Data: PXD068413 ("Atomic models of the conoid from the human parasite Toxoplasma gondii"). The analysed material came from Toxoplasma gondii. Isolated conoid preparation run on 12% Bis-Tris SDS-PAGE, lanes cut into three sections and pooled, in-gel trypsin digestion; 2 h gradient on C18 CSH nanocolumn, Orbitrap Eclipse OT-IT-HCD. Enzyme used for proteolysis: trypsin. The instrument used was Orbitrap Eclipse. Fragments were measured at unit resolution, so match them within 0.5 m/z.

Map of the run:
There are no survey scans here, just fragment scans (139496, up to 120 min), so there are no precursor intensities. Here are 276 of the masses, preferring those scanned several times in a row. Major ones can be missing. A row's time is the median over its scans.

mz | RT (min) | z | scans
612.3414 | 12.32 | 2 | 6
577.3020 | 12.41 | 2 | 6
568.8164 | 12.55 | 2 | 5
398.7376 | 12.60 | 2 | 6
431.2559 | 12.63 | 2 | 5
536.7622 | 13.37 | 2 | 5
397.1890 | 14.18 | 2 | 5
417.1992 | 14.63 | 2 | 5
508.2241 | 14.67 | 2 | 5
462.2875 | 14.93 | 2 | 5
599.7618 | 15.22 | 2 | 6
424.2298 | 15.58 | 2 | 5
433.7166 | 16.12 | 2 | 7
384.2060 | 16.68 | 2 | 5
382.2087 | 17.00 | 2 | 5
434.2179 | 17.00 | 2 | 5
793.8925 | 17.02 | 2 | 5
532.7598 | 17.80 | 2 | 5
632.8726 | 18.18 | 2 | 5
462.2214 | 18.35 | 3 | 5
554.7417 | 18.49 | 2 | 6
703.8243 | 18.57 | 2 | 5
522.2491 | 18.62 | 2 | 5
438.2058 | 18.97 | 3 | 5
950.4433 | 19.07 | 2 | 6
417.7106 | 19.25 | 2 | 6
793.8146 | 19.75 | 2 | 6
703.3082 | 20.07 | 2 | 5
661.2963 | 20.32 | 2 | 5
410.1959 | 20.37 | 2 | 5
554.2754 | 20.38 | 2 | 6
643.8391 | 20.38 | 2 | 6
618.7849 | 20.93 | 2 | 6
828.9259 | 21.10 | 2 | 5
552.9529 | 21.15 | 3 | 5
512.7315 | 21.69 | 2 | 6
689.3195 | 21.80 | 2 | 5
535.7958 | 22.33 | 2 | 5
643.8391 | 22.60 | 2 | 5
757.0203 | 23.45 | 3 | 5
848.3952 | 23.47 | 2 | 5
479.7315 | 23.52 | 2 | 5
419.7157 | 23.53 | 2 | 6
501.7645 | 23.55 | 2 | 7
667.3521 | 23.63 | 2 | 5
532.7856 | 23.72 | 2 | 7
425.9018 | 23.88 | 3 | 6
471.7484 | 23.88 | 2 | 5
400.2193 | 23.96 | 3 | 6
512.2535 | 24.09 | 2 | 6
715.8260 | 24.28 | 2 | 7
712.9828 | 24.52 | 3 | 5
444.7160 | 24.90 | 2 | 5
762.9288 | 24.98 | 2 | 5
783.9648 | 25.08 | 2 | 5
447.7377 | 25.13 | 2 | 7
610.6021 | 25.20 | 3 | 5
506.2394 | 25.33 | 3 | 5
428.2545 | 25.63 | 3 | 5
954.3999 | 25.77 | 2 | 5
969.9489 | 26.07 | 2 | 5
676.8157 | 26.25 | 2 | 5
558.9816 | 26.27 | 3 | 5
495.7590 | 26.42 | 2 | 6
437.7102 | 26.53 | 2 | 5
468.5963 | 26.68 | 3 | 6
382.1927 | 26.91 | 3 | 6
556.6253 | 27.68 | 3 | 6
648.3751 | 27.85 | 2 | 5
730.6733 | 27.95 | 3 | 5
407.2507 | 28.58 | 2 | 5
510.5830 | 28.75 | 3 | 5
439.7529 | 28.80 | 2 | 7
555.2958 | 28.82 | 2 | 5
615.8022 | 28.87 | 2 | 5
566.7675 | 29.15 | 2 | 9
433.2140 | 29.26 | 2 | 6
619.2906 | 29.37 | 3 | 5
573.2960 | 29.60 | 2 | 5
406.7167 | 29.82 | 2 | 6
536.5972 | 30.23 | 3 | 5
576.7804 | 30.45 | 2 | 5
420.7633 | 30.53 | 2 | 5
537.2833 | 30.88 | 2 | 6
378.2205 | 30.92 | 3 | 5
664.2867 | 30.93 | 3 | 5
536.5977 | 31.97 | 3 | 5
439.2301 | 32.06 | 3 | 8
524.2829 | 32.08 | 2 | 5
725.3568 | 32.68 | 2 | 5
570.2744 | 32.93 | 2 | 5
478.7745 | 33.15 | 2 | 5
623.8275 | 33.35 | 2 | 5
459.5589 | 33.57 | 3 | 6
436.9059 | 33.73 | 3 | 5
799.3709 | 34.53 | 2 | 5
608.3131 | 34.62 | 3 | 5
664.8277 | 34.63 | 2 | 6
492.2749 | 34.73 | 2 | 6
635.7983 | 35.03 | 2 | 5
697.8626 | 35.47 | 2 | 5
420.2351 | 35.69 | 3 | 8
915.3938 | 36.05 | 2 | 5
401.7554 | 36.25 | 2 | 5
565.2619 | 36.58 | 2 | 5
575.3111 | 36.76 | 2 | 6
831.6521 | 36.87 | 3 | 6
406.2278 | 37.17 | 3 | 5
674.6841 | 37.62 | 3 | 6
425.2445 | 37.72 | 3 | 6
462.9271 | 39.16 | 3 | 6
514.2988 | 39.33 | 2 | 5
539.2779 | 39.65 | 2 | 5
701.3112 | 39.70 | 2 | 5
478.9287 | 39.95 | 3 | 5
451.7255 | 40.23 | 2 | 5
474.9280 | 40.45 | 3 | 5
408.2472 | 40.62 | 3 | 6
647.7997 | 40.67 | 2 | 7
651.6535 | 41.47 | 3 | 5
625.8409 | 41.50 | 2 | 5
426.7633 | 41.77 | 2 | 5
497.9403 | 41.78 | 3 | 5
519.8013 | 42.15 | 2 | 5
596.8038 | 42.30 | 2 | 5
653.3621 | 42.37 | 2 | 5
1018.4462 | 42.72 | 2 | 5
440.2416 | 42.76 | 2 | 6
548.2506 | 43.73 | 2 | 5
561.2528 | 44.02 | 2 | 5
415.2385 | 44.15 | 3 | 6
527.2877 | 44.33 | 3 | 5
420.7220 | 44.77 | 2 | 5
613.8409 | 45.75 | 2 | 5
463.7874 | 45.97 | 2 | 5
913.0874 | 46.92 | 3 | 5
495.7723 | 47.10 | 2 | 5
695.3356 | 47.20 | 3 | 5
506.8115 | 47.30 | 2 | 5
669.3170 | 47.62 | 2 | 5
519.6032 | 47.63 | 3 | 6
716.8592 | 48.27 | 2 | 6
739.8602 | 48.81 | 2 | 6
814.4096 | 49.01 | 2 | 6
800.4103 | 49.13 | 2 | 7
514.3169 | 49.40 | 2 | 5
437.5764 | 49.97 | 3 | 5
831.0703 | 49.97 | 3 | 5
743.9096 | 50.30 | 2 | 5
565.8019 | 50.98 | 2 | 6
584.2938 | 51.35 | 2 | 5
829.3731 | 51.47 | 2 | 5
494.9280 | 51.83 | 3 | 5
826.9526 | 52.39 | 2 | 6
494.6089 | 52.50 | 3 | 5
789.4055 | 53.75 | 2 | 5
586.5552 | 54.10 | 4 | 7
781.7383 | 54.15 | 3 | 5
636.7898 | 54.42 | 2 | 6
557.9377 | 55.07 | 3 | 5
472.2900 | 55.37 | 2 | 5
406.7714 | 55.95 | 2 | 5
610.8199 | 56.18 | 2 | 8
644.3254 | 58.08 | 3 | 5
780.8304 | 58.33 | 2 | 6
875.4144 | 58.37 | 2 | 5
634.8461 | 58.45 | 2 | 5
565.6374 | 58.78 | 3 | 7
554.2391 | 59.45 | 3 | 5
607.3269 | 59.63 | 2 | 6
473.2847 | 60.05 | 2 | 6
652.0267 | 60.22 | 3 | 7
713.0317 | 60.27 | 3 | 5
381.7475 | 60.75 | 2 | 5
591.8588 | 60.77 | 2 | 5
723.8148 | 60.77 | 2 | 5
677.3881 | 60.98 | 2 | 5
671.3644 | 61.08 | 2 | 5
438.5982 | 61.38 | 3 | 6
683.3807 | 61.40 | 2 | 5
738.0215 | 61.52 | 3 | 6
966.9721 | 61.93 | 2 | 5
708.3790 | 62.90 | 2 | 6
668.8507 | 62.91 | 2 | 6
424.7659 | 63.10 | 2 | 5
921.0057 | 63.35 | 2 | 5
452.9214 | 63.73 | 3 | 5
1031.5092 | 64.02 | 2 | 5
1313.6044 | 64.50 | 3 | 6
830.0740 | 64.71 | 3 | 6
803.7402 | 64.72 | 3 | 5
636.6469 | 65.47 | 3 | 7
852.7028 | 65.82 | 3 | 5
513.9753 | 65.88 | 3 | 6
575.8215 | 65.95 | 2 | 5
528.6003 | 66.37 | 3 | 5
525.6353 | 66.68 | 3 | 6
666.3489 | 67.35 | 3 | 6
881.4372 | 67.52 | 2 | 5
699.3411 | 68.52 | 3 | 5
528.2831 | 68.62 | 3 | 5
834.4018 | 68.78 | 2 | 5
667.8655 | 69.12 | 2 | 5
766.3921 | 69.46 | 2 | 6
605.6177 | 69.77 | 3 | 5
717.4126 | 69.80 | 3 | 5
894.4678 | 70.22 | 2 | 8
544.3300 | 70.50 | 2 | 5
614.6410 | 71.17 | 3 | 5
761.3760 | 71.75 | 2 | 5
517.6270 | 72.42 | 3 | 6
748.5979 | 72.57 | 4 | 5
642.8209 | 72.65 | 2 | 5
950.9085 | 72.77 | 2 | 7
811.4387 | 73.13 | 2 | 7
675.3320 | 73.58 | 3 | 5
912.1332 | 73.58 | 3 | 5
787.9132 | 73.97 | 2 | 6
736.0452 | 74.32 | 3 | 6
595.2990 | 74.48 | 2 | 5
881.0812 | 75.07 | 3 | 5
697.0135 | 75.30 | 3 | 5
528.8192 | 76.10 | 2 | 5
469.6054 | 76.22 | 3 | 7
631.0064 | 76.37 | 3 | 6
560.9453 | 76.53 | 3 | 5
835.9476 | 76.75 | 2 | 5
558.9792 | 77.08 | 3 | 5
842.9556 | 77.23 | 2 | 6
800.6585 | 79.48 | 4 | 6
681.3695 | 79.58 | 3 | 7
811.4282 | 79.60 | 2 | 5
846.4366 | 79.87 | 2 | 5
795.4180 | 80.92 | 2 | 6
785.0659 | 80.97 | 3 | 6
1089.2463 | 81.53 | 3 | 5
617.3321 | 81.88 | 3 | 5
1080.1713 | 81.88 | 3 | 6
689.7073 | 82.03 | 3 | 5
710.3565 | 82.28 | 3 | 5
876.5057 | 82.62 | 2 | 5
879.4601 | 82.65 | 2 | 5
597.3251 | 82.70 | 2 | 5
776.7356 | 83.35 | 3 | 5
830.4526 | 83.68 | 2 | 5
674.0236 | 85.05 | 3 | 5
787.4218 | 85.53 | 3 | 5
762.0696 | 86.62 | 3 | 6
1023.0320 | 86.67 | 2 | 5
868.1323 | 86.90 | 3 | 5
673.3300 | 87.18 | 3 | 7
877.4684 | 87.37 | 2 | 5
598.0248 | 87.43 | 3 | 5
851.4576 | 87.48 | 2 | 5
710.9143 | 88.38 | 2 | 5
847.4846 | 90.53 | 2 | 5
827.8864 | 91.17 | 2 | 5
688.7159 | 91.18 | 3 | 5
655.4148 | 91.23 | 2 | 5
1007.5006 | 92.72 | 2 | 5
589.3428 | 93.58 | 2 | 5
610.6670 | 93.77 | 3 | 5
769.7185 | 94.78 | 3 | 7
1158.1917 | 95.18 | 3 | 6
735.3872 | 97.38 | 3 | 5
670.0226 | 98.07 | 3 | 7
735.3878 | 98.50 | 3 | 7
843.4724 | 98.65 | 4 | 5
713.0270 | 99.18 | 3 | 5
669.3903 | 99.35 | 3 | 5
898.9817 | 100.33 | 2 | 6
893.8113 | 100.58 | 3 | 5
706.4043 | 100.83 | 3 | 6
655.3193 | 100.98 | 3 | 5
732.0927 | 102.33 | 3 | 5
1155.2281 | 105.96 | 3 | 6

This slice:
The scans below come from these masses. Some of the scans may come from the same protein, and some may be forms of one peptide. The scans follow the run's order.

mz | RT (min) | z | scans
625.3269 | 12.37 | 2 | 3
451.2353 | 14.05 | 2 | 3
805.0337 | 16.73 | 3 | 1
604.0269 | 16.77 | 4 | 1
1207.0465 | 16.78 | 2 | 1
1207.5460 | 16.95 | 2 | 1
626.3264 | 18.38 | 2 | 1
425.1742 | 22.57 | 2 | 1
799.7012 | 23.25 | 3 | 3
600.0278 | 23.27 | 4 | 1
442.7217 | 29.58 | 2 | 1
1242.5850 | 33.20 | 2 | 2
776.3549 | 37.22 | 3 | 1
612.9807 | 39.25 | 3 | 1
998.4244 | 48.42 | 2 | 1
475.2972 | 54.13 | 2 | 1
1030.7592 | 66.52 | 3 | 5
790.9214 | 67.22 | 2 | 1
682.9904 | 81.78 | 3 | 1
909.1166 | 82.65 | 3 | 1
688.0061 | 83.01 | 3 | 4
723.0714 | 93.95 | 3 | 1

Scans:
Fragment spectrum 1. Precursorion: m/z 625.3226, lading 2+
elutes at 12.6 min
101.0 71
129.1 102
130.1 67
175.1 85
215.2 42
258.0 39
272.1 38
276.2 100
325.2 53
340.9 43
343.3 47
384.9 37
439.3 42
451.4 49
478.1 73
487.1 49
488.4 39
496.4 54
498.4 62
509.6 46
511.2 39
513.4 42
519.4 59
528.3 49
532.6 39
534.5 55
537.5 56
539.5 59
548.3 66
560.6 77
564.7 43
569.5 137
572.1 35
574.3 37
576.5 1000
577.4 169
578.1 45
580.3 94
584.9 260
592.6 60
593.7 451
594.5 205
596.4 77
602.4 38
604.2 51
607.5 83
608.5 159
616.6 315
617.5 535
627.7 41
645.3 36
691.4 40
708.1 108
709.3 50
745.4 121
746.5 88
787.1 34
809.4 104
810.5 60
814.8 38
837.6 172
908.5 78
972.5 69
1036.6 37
Fragment ions: none made
Match: no peptide assigned

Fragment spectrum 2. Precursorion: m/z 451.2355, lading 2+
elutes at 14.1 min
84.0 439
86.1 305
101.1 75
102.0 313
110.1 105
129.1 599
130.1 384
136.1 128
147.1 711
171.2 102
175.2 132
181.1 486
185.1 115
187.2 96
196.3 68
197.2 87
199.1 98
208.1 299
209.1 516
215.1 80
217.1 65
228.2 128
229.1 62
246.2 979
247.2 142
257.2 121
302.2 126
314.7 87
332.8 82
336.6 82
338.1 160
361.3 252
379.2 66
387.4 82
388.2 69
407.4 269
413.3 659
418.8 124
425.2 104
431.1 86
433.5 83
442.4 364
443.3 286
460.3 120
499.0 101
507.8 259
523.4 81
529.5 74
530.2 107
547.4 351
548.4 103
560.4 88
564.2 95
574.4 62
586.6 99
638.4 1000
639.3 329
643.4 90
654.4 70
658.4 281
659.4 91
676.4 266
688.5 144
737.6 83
Fragment ions: y1 +K = 147.1, y2 +V = 246.2, y3 +D = 361.3, y4 +V = 460.3, y5 +S = 547.4, y6 +E = 676.4, y7^2 +P = 387.4, y1-H2O = 129.1, y5-H2O = 529.5, y6-H2O = 658.4, b2-H2O = 208.1, b2-NH3 = 209.1, b3-NH3 = 338.1, b4-NH3 = 425.2, b5-H2O = 523.4, a1 = 101.1, precursor-H2O^2 = 442.4, y5 isotope = 548.4
Match: QPESVDVK
ID confidence: 0.99
Runners-up: none in contention

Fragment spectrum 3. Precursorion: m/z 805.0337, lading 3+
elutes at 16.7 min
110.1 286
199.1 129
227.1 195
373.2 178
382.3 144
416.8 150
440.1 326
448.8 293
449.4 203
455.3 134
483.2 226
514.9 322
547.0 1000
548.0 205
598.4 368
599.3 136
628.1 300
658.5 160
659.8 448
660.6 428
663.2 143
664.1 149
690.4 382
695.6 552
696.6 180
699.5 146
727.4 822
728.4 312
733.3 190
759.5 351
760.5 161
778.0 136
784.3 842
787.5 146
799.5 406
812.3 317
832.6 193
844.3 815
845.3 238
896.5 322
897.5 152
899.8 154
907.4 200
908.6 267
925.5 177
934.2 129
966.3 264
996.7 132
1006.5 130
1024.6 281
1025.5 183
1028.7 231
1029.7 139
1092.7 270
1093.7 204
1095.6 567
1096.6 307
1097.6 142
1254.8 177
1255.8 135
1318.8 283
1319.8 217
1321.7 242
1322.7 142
Fragment ions: y5 = 658.5, y6 +T = 759.5, y7 +H = 896.5, y9 +PV = 1092.7, y9^2 = 547.0, y11 +PE = 1318.8, y11^2 = 659.8, y12^2 +A = 695.6, y15^2 +PTV = 844.3, y16^2 +E = 908.6, y17^2 +D = 966.3, y18^3 +H = 690.4, y19^3 +E = 733.3, b4 = 483.2, b5 +D = 598.4, b6 +E = 727.4, b8 +PT = 925.5, b9 +V = 1024.6, b10 +A = 1095.6, b12 +PE = 1321.7, y16-H2O^2 = 899.8, b2-H2O = 199.1, b8-H2O = 907.4, b9-H2O = 1006.5, a4 = 455.3, precursor-H2O^3 = 799.5, immonium H = 110.1, b5 isotope = 599.3, b6 isotope = 728.4, y6 isotope = 760.5, y7 isotope = 897.5, b9 isotope = 1025.5, y9 isotope = 1093.7, b10 isotope = 1096.6, y11 isotope = 1319.8, b12 isotope = 1322.7
Match: SEEHDEPTVAPEPVHTAM[Oxidation]HQR
ID confidence: 0.99
Runners-up: none in contention

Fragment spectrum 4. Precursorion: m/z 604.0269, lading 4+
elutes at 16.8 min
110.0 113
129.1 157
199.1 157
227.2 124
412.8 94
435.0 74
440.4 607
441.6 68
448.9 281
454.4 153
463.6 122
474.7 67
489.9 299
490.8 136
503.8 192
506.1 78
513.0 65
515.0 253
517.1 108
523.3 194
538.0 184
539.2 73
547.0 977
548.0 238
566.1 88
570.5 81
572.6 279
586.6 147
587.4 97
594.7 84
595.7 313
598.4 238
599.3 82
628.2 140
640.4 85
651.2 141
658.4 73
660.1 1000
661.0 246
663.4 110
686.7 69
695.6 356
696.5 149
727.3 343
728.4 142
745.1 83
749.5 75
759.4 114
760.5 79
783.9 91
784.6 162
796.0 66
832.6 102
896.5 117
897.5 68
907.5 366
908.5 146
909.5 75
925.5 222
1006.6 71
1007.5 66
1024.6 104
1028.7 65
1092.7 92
The same neutral mass as scan 3, at another charge and at about the same time. Shared peaks include that scan's b9, y5, y6, y7, y9, y9^2, y11^2 and y12^2.
Fragment ions: y3 +HQR = 440.4, y5 +AM[Oxidation] = 658.4, y6 +T = 759.4, y7 +H = 896.5, y7^2 = 448.9, y9 +PV = 1092.7, y9^2 = 547.0, y11^2 +PE = 660.1, y12^2 +A = 695.6, y13^2 +V = 745.1, b5 = 598.4, b6 +E = 727.3, b7^2 +P = 412.8, b8 +T = 925.5, b8^2 = 463.6, b9 +V = 1024.6, b9^2 = 513.0, y5-H2O = 640.4, y12-H2O^2 = 686.7, b2-H2O = 199.1, b8-H2O = 907.5, b9-H2O = 1006.6, immonium H = 110.0, y3 isotope = 441.6, b5 isotope = 599.3, b6 isotope = 728.4, y7 isotope = 897.5, b8-H2O isotope = 908.5
Match: SEEHDEPTVAPEPVHTAM[Oxidation]HQR
ID confidence: 0.99
Runners-up: none in contention

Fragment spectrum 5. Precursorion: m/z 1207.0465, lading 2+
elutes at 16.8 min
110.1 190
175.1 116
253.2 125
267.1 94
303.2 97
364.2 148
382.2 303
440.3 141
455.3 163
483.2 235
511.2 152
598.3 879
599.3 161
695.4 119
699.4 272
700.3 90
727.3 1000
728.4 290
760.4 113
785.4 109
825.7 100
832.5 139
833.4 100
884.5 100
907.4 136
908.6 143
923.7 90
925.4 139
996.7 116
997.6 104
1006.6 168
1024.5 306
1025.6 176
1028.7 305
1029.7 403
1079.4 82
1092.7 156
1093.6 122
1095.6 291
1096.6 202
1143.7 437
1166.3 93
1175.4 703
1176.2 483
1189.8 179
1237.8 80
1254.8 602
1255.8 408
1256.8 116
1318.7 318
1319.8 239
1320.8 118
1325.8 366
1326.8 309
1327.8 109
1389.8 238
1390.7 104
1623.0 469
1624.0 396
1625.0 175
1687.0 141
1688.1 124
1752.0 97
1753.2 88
Same neutral mass as scan 4, at another charge and at about the same time. Recurring here: scan 4's b5, b6, b8, b9, y3, y9 and y12^2.
Fragment ions: y1 +R = 175.1, y2 +Q = 303.2, y3 +H = 440.3, y9 = 1092.7, y11 +PE = 1318.7, y12 +A = 1389.8, y12^2 = 695.4, y15 +PTV = 1687.0, y16^2 +E = 908.6, b4 = 483.2, b5 +D = 598.3, b6 +E = 727.3, b8 +PT = 925.4, b9 +V = 1024.5, b10 +A = 1095.6, b8-H2O = 907.4, b9-H2O = 1006.6, a4 = 455.3, a6 = 699.4, immonium H = 110.1, b5 isotope = 599.3, b6 isotope = 728.4, b9 isotope = 1025.6, y9 isotope = 1093.6, b10 isotope = 1096.6, y11 isotope = 1319.8, y12 isotope = 1390.7, y15 isotope = 1688.1
Match: SEEHDEPTVAPEPVHTAM[Oxidation]HQR
ID confidence: 0.99
Runners-up: none in contention

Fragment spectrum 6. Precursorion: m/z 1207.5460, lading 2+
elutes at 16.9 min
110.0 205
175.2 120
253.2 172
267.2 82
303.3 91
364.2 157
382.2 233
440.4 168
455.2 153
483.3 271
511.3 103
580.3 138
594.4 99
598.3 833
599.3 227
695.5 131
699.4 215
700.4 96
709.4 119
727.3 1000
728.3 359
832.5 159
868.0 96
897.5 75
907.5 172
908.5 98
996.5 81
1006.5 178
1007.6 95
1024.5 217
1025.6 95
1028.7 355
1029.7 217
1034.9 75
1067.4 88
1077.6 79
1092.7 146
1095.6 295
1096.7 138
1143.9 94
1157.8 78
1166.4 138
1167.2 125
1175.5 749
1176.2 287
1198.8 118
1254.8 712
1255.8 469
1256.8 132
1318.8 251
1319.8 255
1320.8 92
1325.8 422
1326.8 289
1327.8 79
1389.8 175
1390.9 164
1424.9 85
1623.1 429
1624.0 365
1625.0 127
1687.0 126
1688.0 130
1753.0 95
Fragment ions: y1 +R = 175.2, y2 +Q = 303.3, y3 +H = 440.4, y9 = 1092.7, y11 +PE = 1318.8, y12 +A = 1389.8, y12^2 = 695.5, y15 +PTV = 1687.0, y18^2 +HDE = 1034.9, b4 = 483.3, b5 +D = 598.3, b6 +E = 727.3, b9 +PTV = 1024.5, b10 +A = 1095.6, b5-H2O = 580.3, b6-H2O = 709.4, b8-H2O = 907.5, b9-H2O = 1006.5, b10-H2O = 1077.6, a4 = 455.2, a6 = 699.4, a8 = 897.5, a9 = 996.5, b5 isotope = 599.3, b6 isotope = 728.3, b8-H2O isotope = 908.5, b9-H2O isotope = 1007.6, b9 isotope = 1025.6, b10 isotope = 1096.7, y11 isotope = 1319.8, y12 isotope = 1390.9, y15 isotope = 1688.0
Match: SEEHDEPTVAPEPVHTAM[Oxidation]HQR as its M+1 isotope
ID confidence: 0.99
Runners-up: none in contention

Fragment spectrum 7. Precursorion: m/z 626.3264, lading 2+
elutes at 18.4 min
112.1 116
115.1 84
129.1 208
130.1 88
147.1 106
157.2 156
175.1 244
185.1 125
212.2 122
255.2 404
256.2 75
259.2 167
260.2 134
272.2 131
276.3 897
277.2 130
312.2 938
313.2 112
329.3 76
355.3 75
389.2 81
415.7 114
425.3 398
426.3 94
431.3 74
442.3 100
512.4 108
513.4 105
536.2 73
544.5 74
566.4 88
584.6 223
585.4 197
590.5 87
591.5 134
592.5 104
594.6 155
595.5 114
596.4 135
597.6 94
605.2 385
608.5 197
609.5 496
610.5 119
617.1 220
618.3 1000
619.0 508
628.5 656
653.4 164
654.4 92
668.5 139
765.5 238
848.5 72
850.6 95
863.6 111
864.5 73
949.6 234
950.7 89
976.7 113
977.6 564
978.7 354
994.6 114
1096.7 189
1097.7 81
Fragment ions: none made
Match: no confident match

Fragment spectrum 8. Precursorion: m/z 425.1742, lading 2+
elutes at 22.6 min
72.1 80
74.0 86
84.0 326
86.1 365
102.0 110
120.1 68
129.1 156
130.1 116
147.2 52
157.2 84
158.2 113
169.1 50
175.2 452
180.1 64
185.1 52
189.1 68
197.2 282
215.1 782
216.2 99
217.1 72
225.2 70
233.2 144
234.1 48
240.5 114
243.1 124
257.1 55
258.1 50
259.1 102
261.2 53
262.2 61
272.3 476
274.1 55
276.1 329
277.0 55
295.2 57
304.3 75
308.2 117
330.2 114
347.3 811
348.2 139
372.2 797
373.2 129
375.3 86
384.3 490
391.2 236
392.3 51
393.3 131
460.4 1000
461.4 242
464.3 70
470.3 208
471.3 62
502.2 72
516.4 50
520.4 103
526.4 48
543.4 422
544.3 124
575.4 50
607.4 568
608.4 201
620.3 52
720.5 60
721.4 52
Fragment ions: none made
Match: not identified

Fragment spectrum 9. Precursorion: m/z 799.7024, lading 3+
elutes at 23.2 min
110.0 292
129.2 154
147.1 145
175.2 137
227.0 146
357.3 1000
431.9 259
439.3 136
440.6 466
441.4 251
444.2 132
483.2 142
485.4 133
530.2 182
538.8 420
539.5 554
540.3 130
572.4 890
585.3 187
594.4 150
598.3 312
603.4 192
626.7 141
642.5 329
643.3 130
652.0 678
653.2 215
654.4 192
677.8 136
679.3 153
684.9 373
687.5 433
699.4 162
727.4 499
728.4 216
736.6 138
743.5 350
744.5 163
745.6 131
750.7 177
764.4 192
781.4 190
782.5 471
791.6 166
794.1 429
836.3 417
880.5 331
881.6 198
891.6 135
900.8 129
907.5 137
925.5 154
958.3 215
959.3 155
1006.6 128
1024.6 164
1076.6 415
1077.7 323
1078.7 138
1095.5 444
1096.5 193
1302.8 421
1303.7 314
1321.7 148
Compared with scan 5, this peptide measures about 15.99 Da lighter. Recurring here: that scan's b4, b5, b6, b8, b9, b10 and y1. Shifted by that mass, divided by the ion's charge: scan 5's y9 to 1076.6, y11 to 1302.8, y12^2 to 687.5, y16^2 to 900.8.
Fragment ions: y1 +R = 175.2, y5 = 642.5, y6 +T = 743.5, y7 +H = 880.5, y9 +PV = 1076.6, y10^2 +E = 603.4, y11 +P = 1302.8, y11^2 = 652.0, y12^2 +A = 687.5, y15^2 +PTV = 836.3, y16^2 +E = 900.8, y17^2 +D = 958.3, y18^3 +H = 684.9, b4 = 483.2, b5 +D = 598.3, b6 +E = 727.4, b8 +PT = 925.5, b9 +V = 1024.6, b10 +A = 1095.5, b12 +PE = 1321.7, y16-H2O^2 = 891.6, b8-H2O = 907.5, b9-H2O = 1006.6, a6 or b19^3 = 699.4, precursor-H2O^3 = 794.1, y5 isotope = 643.3, b6 isotope = 728.4, y6 isotope = 744.5, y7 isotope = 881.6, y9 isotope = 1077.7, b10 isotope = 1096.5, y11 isotope = 1303.7
Match: SEEHDEPTVAPEPVHTAMHQR
ID confidence: 0.99
Runners-up: none in contention

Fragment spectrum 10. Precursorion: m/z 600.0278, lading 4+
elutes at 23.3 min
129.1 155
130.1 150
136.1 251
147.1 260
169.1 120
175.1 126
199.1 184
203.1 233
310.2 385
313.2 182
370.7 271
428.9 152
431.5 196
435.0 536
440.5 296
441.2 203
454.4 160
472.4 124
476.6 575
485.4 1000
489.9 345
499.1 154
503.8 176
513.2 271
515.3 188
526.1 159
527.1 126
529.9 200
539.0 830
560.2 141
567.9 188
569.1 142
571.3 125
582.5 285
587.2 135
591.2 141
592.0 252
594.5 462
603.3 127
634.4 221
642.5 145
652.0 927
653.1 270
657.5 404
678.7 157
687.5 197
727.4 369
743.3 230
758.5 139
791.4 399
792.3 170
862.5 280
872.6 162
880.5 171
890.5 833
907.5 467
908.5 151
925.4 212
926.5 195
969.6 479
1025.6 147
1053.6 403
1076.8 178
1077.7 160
Same neutral mass as scan 9, at another charge and at about the same time. Shared peaks include scan 9's b8, y1, y5, y6, y7, y10^2, y11^2 and y12^2.
Fragment ions: y1 +R = 175.1, y4 +MHQ = 571.3, y5 +A = 642.5, y6 +T = 743.3, y7 +H = 880.5, y9^2 +PV = 539.0, y10^2 +E = 603.3, y11^2 +P = 652.0, y11^3 = 435.0, y12^2 +A = 687.5, b6 = 727.4, b8 +PT = 925.4, b2-H2O = 199.1
Match: SEEHDEPTVAPEPVHTAMHQR
ID confidence: 0.99
Runners-up: none in contention

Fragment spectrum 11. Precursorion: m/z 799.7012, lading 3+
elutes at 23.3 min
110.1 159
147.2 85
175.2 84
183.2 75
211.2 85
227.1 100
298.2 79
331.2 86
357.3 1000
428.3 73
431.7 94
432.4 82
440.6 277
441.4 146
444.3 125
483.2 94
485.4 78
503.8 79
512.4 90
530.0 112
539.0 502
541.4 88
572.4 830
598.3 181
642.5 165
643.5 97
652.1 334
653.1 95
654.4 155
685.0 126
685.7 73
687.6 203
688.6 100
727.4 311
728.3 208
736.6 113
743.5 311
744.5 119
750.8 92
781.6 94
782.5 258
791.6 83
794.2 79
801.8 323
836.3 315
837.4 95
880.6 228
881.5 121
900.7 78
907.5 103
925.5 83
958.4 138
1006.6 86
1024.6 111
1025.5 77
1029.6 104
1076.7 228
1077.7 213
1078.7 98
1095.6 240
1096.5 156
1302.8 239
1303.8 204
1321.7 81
Same neutral mass as scan 10, at another charge and at about the same time. Shared peaks include that scan's b8, y1, y5, y6, y7, y9^2, y11^2 and y12^2.
Fragment ions: y1 +R = 175.2, y5 = 642.5, y6 +T = 743.5, y7 +H = 880.6, y9 +PV = 1076.7, y9^2 = 539.0, y11 +PE = 1302.8, y11^2 = 652.1, y12^2 +A = 687.6, y15^2 +PTV = 836.3, y16^2 +E = 900.7, y17^2 +D = 958.4, y18^3 +H = 685.0, b4 = 483.2, b5 +D = 598.3, b6 +E = 727.4, b8 +PT = 925.5, b9 +V = 1024.6, b10 +A = 1095.6, b12 +PE = 1321.7, b8-H2O = 907.5, b9-H2O = 1006.6, b9-H2O^2 = 503.8, immonium H = 110.1, y6 isotope = 744.5, y7 isotope = 881.5, b9 isotope = 1025.5, b10 isotope = 1096.5, y11 isotope = 1303.8
Match: SEEHDEPTVAPEPVHTAMHQR
ID confidence: 0.99
Runners-up: none in contention

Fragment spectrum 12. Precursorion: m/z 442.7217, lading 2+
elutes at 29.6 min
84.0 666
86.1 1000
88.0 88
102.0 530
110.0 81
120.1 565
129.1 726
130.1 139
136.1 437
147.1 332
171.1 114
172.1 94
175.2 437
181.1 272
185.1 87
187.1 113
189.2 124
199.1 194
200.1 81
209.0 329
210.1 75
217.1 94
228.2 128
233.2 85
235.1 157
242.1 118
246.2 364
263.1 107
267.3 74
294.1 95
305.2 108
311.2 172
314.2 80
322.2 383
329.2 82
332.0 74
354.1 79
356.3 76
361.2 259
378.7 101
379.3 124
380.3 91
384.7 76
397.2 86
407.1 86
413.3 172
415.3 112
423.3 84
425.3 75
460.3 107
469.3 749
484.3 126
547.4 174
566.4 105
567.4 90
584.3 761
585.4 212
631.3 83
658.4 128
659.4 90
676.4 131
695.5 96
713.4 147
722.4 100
Relative to scan 2, this peptide measures about 17.03 Da lighter. Shared peaks include that scan's y1, y2, y3, y4, y5 and y6.
Fragment ions: y1 +K = 147.1, y2 +V = 246.2, y3 +D = 361.2, y4 +V = 460.3, y5 +S = 547.4, y6 +E = 676.4, b2 +[Gln->pyro-Glu]-QP = 209.0, b4 +ES = 425.3, y1-H2O = 129.1, y2-H2O = 228.2, b4-H2O = 407.1, a1 = 84.0, a2 = 181.1
Match: [Gln->pyro-Glu]-QPESVDVK
ID confidence: 0.99
Runners-up: none in contention

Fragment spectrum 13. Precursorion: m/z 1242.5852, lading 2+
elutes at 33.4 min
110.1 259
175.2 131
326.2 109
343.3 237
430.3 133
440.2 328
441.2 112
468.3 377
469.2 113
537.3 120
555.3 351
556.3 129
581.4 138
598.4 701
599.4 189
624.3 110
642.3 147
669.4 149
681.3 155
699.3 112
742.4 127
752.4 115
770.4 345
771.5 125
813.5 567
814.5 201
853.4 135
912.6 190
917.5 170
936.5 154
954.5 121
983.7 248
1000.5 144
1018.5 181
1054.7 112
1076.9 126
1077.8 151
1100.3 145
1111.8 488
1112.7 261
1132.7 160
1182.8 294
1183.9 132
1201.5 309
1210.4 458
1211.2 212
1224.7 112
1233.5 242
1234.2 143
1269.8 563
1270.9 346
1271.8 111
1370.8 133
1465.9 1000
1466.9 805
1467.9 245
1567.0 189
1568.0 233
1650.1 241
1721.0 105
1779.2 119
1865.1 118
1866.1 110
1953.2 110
Fragment ions: none made
Match: no confident match

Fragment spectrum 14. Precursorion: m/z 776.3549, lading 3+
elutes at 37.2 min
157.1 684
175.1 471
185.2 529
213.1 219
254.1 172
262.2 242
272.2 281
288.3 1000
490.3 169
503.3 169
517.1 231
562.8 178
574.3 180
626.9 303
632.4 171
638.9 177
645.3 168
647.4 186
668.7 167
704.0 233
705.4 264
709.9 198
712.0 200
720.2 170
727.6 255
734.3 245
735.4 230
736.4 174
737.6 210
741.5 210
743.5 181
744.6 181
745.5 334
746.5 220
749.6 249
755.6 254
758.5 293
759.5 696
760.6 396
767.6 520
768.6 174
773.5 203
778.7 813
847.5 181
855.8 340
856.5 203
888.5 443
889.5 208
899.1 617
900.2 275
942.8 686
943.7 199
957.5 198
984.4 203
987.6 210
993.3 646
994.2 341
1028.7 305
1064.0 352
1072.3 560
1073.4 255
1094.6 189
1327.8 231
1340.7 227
Fragment ions: y1 +R = 175.1, y5 = 645.3, y6 +Q = 773.5, y7 +D = 888.5, y8 +V = 987.6, y9^2 +H = 562.8, y12^2 +YSD = 745.5, y14^2 +GY = 855.8, y16^2 +SS = 942.8, y17^2 +T = 993.3, y18^2 +A = 1028.7, y19^2 +S = 1072.3, b2 +AL = 185.2, b3 +S = 272.2, b13 = 1340.7, b14^2 +V = 720.2, b3-H2O = 254.1, a6 = 503.3, a8 = 647.4, a2 or y1-H2O = 157.1, y15^2 or b17^2 = 899.1, y7 isotope = 889.5
Match: ALSATSSGYYSDHVDQNEQVR
ID confidence: 0.99
Runners-up: none in contention

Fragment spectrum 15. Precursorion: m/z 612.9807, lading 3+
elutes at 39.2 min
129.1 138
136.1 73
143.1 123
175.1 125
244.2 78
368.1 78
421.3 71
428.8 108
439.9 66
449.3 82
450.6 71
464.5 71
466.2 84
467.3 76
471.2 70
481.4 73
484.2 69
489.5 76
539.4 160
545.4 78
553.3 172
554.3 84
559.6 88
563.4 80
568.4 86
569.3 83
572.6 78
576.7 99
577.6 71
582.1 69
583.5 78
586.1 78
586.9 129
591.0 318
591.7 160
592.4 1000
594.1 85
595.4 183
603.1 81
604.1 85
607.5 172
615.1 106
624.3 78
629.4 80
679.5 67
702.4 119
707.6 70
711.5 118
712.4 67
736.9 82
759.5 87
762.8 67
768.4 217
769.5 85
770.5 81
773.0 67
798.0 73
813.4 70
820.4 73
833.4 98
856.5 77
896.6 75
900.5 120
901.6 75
Fragment ions: none made
Match: no reliable match

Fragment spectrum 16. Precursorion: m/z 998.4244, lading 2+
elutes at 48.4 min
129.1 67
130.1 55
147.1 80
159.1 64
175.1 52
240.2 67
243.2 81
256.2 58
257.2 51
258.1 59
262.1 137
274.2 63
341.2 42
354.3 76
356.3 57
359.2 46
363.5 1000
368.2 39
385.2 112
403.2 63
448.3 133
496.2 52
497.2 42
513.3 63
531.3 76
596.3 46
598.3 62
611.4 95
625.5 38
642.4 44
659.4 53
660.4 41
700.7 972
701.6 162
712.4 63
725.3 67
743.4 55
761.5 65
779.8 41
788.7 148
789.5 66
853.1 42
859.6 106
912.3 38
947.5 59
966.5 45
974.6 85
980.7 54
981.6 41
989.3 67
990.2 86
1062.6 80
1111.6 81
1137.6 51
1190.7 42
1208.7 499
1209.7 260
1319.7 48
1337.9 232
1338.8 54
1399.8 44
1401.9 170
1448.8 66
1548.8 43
Fragment ions: y1 +K = 147.1, y2 +D = 262.1, y3 +W = 448.3, y4 +Y = 611.4, y5 +T = 712.4, y6 +F = 859.6, y7 +D = 974.6, y8 +H = 1111.6, y9 +P = 1208.7, y10 +E = 1337.9, b3 +GDT = 274.2, b4 +E = 403.2, b5 +Q = 531.3, b6 +Q = 659.4, b10 = 1137.6, b13 +FTY = 1548.8, y9-H2O = 1190.7, y10-H2O = 1319.7, y11-NH3 = 1448.8, y12-H2O^2 = 788.7, b3-H2O = 256.2, b4-H2O = 385.2, b5-H2O = 513.3, b6-NH3 = 642.4, immonium W = 159.1, y9 isotope = 1209.7, y10 isotope = 1338.8
Match: GDTEQQEPHDFTYWDK
ID confidence: 0.99
Runners-up: none in contention

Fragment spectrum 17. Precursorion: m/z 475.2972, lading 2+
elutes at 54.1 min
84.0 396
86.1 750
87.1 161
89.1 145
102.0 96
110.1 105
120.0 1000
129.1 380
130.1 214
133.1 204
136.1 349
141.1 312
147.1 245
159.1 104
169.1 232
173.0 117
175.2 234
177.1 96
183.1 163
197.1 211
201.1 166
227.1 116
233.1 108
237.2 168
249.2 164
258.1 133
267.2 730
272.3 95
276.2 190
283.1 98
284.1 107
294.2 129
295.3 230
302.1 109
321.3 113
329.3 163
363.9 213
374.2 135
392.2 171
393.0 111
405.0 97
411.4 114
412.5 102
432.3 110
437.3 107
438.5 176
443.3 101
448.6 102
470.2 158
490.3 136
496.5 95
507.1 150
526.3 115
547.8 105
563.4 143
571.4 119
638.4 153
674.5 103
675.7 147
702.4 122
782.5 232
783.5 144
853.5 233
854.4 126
Fragment ions: y1 +K = 147.1, y2 +F = 294.2, y4 +PV = 490.3, y6 +AI = 674.5, y7^2 +F = 411.4, b2 +KF = 276.2, y1-H2O = 129.1, b2-H2O = 258.1, b4-NH3 = 443.3, b6-H2O = 638.4, immonium L/I = 86.1, immonium F = 120.0
Match: KFAIPVFK
ID confidence: 0.99
Runners-up: none in contention

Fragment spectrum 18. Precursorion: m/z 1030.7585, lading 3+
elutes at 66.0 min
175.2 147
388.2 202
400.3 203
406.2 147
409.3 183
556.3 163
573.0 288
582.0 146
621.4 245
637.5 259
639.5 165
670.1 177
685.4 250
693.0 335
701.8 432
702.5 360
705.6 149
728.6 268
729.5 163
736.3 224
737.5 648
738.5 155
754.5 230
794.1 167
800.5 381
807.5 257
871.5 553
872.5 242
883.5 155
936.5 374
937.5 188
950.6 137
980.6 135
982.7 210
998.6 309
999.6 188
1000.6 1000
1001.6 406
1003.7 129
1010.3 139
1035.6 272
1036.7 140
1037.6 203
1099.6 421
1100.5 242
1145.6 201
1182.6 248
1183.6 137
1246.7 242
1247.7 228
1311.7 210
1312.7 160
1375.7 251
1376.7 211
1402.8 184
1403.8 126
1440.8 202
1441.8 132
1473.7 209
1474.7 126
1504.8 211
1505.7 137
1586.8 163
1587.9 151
Fragment ions: none made
Match: no peptide assigned

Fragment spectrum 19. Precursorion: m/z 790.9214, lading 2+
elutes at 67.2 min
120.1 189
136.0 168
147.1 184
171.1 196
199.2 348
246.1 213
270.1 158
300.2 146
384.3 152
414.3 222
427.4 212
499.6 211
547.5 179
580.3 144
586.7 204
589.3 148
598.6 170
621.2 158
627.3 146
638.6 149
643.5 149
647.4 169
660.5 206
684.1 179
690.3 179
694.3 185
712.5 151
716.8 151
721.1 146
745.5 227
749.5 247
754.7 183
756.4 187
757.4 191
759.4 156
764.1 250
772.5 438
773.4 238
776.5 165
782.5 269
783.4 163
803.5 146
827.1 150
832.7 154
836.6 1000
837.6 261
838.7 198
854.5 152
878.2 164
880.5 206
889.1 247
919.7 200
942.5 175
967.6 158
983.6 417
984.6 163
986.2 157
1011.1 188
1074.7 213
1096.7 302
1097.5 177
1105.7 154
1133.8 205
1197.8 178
Fragment ions: y1 +K = 147.1, y8 = 836.6, y9 +F = 983.6, y10 +L = 1096.7, y11 +T = 1197.8, b2 +VV = 199.2, b4 +GQ = 384.3, b7 +TLF = 745.5, immonium F = 120.1, y8 isotope = 837.6, y9 isotope = 984.6, y10 isotope = 1097.5
Match: VVGQTLFPGLM[Oxidation]STSK
ID confidence: 0.90
Runners-up: none in contention

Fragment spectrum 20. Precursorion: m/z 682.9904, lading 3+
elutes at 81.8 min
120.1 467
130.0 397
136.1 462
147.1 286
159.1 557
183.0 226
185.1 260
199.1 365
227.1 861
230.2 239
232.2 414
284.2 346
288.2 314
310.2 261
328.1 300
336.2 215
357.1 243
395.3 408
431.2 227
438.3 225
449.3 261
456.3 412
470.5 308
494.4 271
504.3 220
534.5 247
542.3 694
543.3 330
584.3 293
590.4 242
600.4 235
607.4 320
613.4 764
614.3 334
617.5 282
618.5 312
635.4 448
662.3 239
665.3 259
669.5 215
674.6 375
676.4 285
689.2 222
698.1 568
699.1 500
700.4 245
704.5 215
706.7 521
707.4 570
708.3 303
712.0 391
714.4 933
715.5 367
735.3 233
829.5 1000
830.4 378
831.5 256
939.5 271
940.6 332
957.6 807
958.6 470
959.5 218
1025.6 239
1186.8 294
Fragment ions: y2 +GR = 232.2, y3 +Y = 395.3, y4 +F = 542.3, y5 +A = 613.4, y6 +T = 714.4, y7 +D = 829.5, y8 +Q = 957.6, y10 +TQ = 1186.8, y12^2 +PE = 706.7, b2 +WT = 288.2, b5 +SFL = 635.4, y8-H2O = 939.5, y9-H2O^2 = 534.5, b4-H2O = 504.3, b5-H2O = 617.5, a4 = 494.4, a6 = 704.5, immonium F = 120.1, immonium Y = 136.1, immonium W = 159.1, y5 isotope = 614.3, y6 isotope = 715.5, y7 isotope = 830.4, y8 isotope = 958.6
Match: WTSFLPETQQDTAFYGR
ID confidence: 0.99
Runners-up: none in contention

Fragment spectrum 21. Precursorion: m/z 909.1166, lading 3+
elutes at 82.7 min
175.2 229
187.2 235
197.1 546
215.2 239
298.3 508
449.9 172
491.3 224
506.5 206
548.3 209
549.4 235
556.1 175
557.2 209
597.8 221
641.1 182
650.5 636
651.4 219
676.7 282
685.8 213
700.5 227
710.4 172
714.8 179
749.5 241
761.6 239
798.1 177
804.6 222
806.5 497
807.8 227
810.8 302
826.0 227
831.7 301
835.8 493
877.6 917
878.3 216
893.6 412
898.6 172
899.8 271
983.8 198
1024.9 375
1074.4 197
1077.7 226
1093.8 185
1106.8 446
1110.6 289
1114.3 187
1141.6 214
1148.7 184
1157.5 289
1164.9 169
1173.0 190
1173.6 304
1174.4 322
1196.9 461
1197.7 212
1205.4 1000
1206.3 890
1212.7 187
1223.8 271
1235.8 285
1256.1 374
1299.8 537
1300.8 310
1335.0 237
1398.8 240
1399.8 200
Fragment ions: none made
Match: unidentified

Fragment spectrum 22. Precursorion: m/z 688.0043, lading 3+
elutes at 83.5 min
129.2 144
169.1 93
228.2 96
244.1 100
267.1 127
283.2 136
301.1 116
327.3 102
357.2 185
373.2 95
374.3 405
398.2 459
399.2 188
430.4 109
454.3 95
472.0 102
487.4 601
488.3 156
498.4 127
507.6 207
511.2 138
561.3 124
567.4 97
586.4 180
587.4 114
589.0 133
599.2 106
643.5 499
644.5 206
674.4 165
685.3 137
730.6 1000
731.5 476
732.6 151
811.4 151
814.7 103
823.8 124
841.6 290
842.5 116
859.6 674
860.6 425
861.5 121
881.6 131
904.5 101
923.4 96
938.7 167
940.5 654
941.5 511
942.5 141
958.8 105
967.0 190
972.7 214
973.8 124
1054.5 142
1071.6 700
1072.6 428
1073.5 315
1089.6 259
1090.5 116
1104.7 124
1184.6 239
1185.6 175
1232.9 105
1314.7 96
Fragment ions: y3 +QAR = 374.3, y7 = 674.4, b16^2 = 730.6, b16^3 = 487.4, b17^3 +A = 511.2, y2-H2O = 228.2, y3-NH3 = 357.2, b5-H2O = 454.3, a10 = 904.5, y6-NH3 or y19-H2O^3 = 586.4, b13-H2O or y13-NH3 = 1184.6
Match: DGDALKSSSAGGRGEAAGTQAR
ID confidence: 0.30
Runners-up: none in contention

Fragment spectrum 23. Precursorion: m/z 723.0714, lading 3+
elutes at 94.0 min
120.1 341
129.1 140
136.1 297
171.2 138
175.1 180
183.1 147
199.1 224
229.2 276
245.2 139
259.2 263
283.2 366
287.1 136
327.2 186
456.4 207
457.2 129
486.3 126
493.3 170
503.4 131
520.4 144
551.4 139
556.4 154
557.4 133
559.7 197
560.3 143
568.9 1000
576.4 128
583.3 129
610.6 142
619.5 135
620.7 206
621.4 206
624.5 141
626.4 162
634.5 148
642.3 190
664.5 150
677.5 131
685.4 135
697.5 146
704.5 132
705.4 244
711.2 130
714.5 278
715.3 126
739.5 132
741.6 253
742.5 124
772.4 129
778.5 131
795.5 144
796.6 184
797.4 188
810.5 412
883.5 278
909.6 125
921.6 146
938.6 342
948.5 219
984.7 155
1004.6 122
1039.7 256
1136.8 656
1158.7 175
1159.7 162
Fragment ions: none made
Match: no confident match

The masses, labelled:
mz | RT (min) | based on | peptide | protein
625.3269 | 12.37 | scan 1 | unassigned | -
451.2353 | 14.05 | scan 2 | QPESVDVK | Inner membrane complex protein 20 (S8EYN9)
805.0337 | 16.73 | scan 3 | SEEHDEPTVAPEPVHTAM[Oxidation]HQR | Inner membrane complex protein 20 (S8EYN9)
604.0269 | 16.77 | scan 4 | SEEHDEPTVAPEPVHTAM[Oxidation]HQR | Inner membrane complex protein 20 (S8EYN9)
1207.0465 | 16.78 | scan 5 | SEEHDEPTVAPEPVHTAM[Oxidation]HQR | Inner membrane complex protein 20 (S8EYN9)
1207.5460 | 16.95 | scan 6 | SEEHDEPTVAPEPVHTAM[Oxidation]HQR as its M+1 isotope | Inner membrane complex protein 20 (S8EYN9)
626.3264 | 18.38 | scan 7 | unassigned | -
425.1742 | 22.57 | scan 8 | unassigned | -
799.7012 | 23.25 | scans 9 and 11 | SEEHDEPTVAPEPVHTAMHQR | Inner membrane complex protein 20 (S8EYN9)
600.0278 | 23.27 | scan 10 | SEEHDEPTVAPEPVHTAMHQR | Inner membrane complex protein 20 (S8EYN9)
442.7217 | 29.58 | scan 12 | [Gln->pyro-Glu]-QPESVDVK | Inner membrane complex protein 20 (S8EYN9)
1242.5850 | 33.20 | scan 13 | unassigned | -
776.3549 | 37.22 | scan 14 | ALSATSSGYYSDHVDQNEQVR | V-type proton ATPase subunit H (A0A125YWH0)
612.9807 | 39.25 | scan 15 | unassigned | -
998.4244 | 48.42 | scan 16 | GDTEQQEPHDFTYWDK | Inner membrane complex protein 20 (S8EYN9)
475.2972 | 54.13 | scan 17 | KFAIPVFK | dolichyl-diphosphooligosaccharide--protein glycotransferase (A0A125YMR6)
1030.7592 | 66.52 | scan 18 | unassigned | -
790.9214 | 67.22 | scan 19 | VVGQTLFPGLM[Oxidation]STSK | dolichyl-diphosphooligosaccharide--protein glycotransferase (A0A125YMR6)
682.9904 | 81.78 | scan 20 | WTSFLPETQQDTAFYGR | Inner membrane complex protein 20 (S8EYN9)
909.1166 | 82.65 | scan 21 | unassigned | -
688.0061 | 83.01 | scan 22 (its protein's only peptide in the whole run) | DGDALKSSSAGGRGEAAGTQAR (only a guess) | Transmembrane protein (S8G696), if the peptide is right (rests on one peptide)
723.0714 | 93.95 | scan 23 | unassigned | -

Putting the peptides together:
- Scans 2, 3, 4, 5, 6, 9, 10, 11, 12, 16 and 20: 4 peptides of Inner membrane complex protein 20 (TGME49_271930, S8EYN9). These scans cover residues 73-93, 125-140, 153-169 and 189-196 of its 234 residues.
- Scans 17 and 19: 2 peptides of dolichyl-diphosphooligosaccharide--protein glycotransferase (TGME49_231430, A0A125YMR6). These scans cover residues 128-142 and 486-493 of its 753 residues.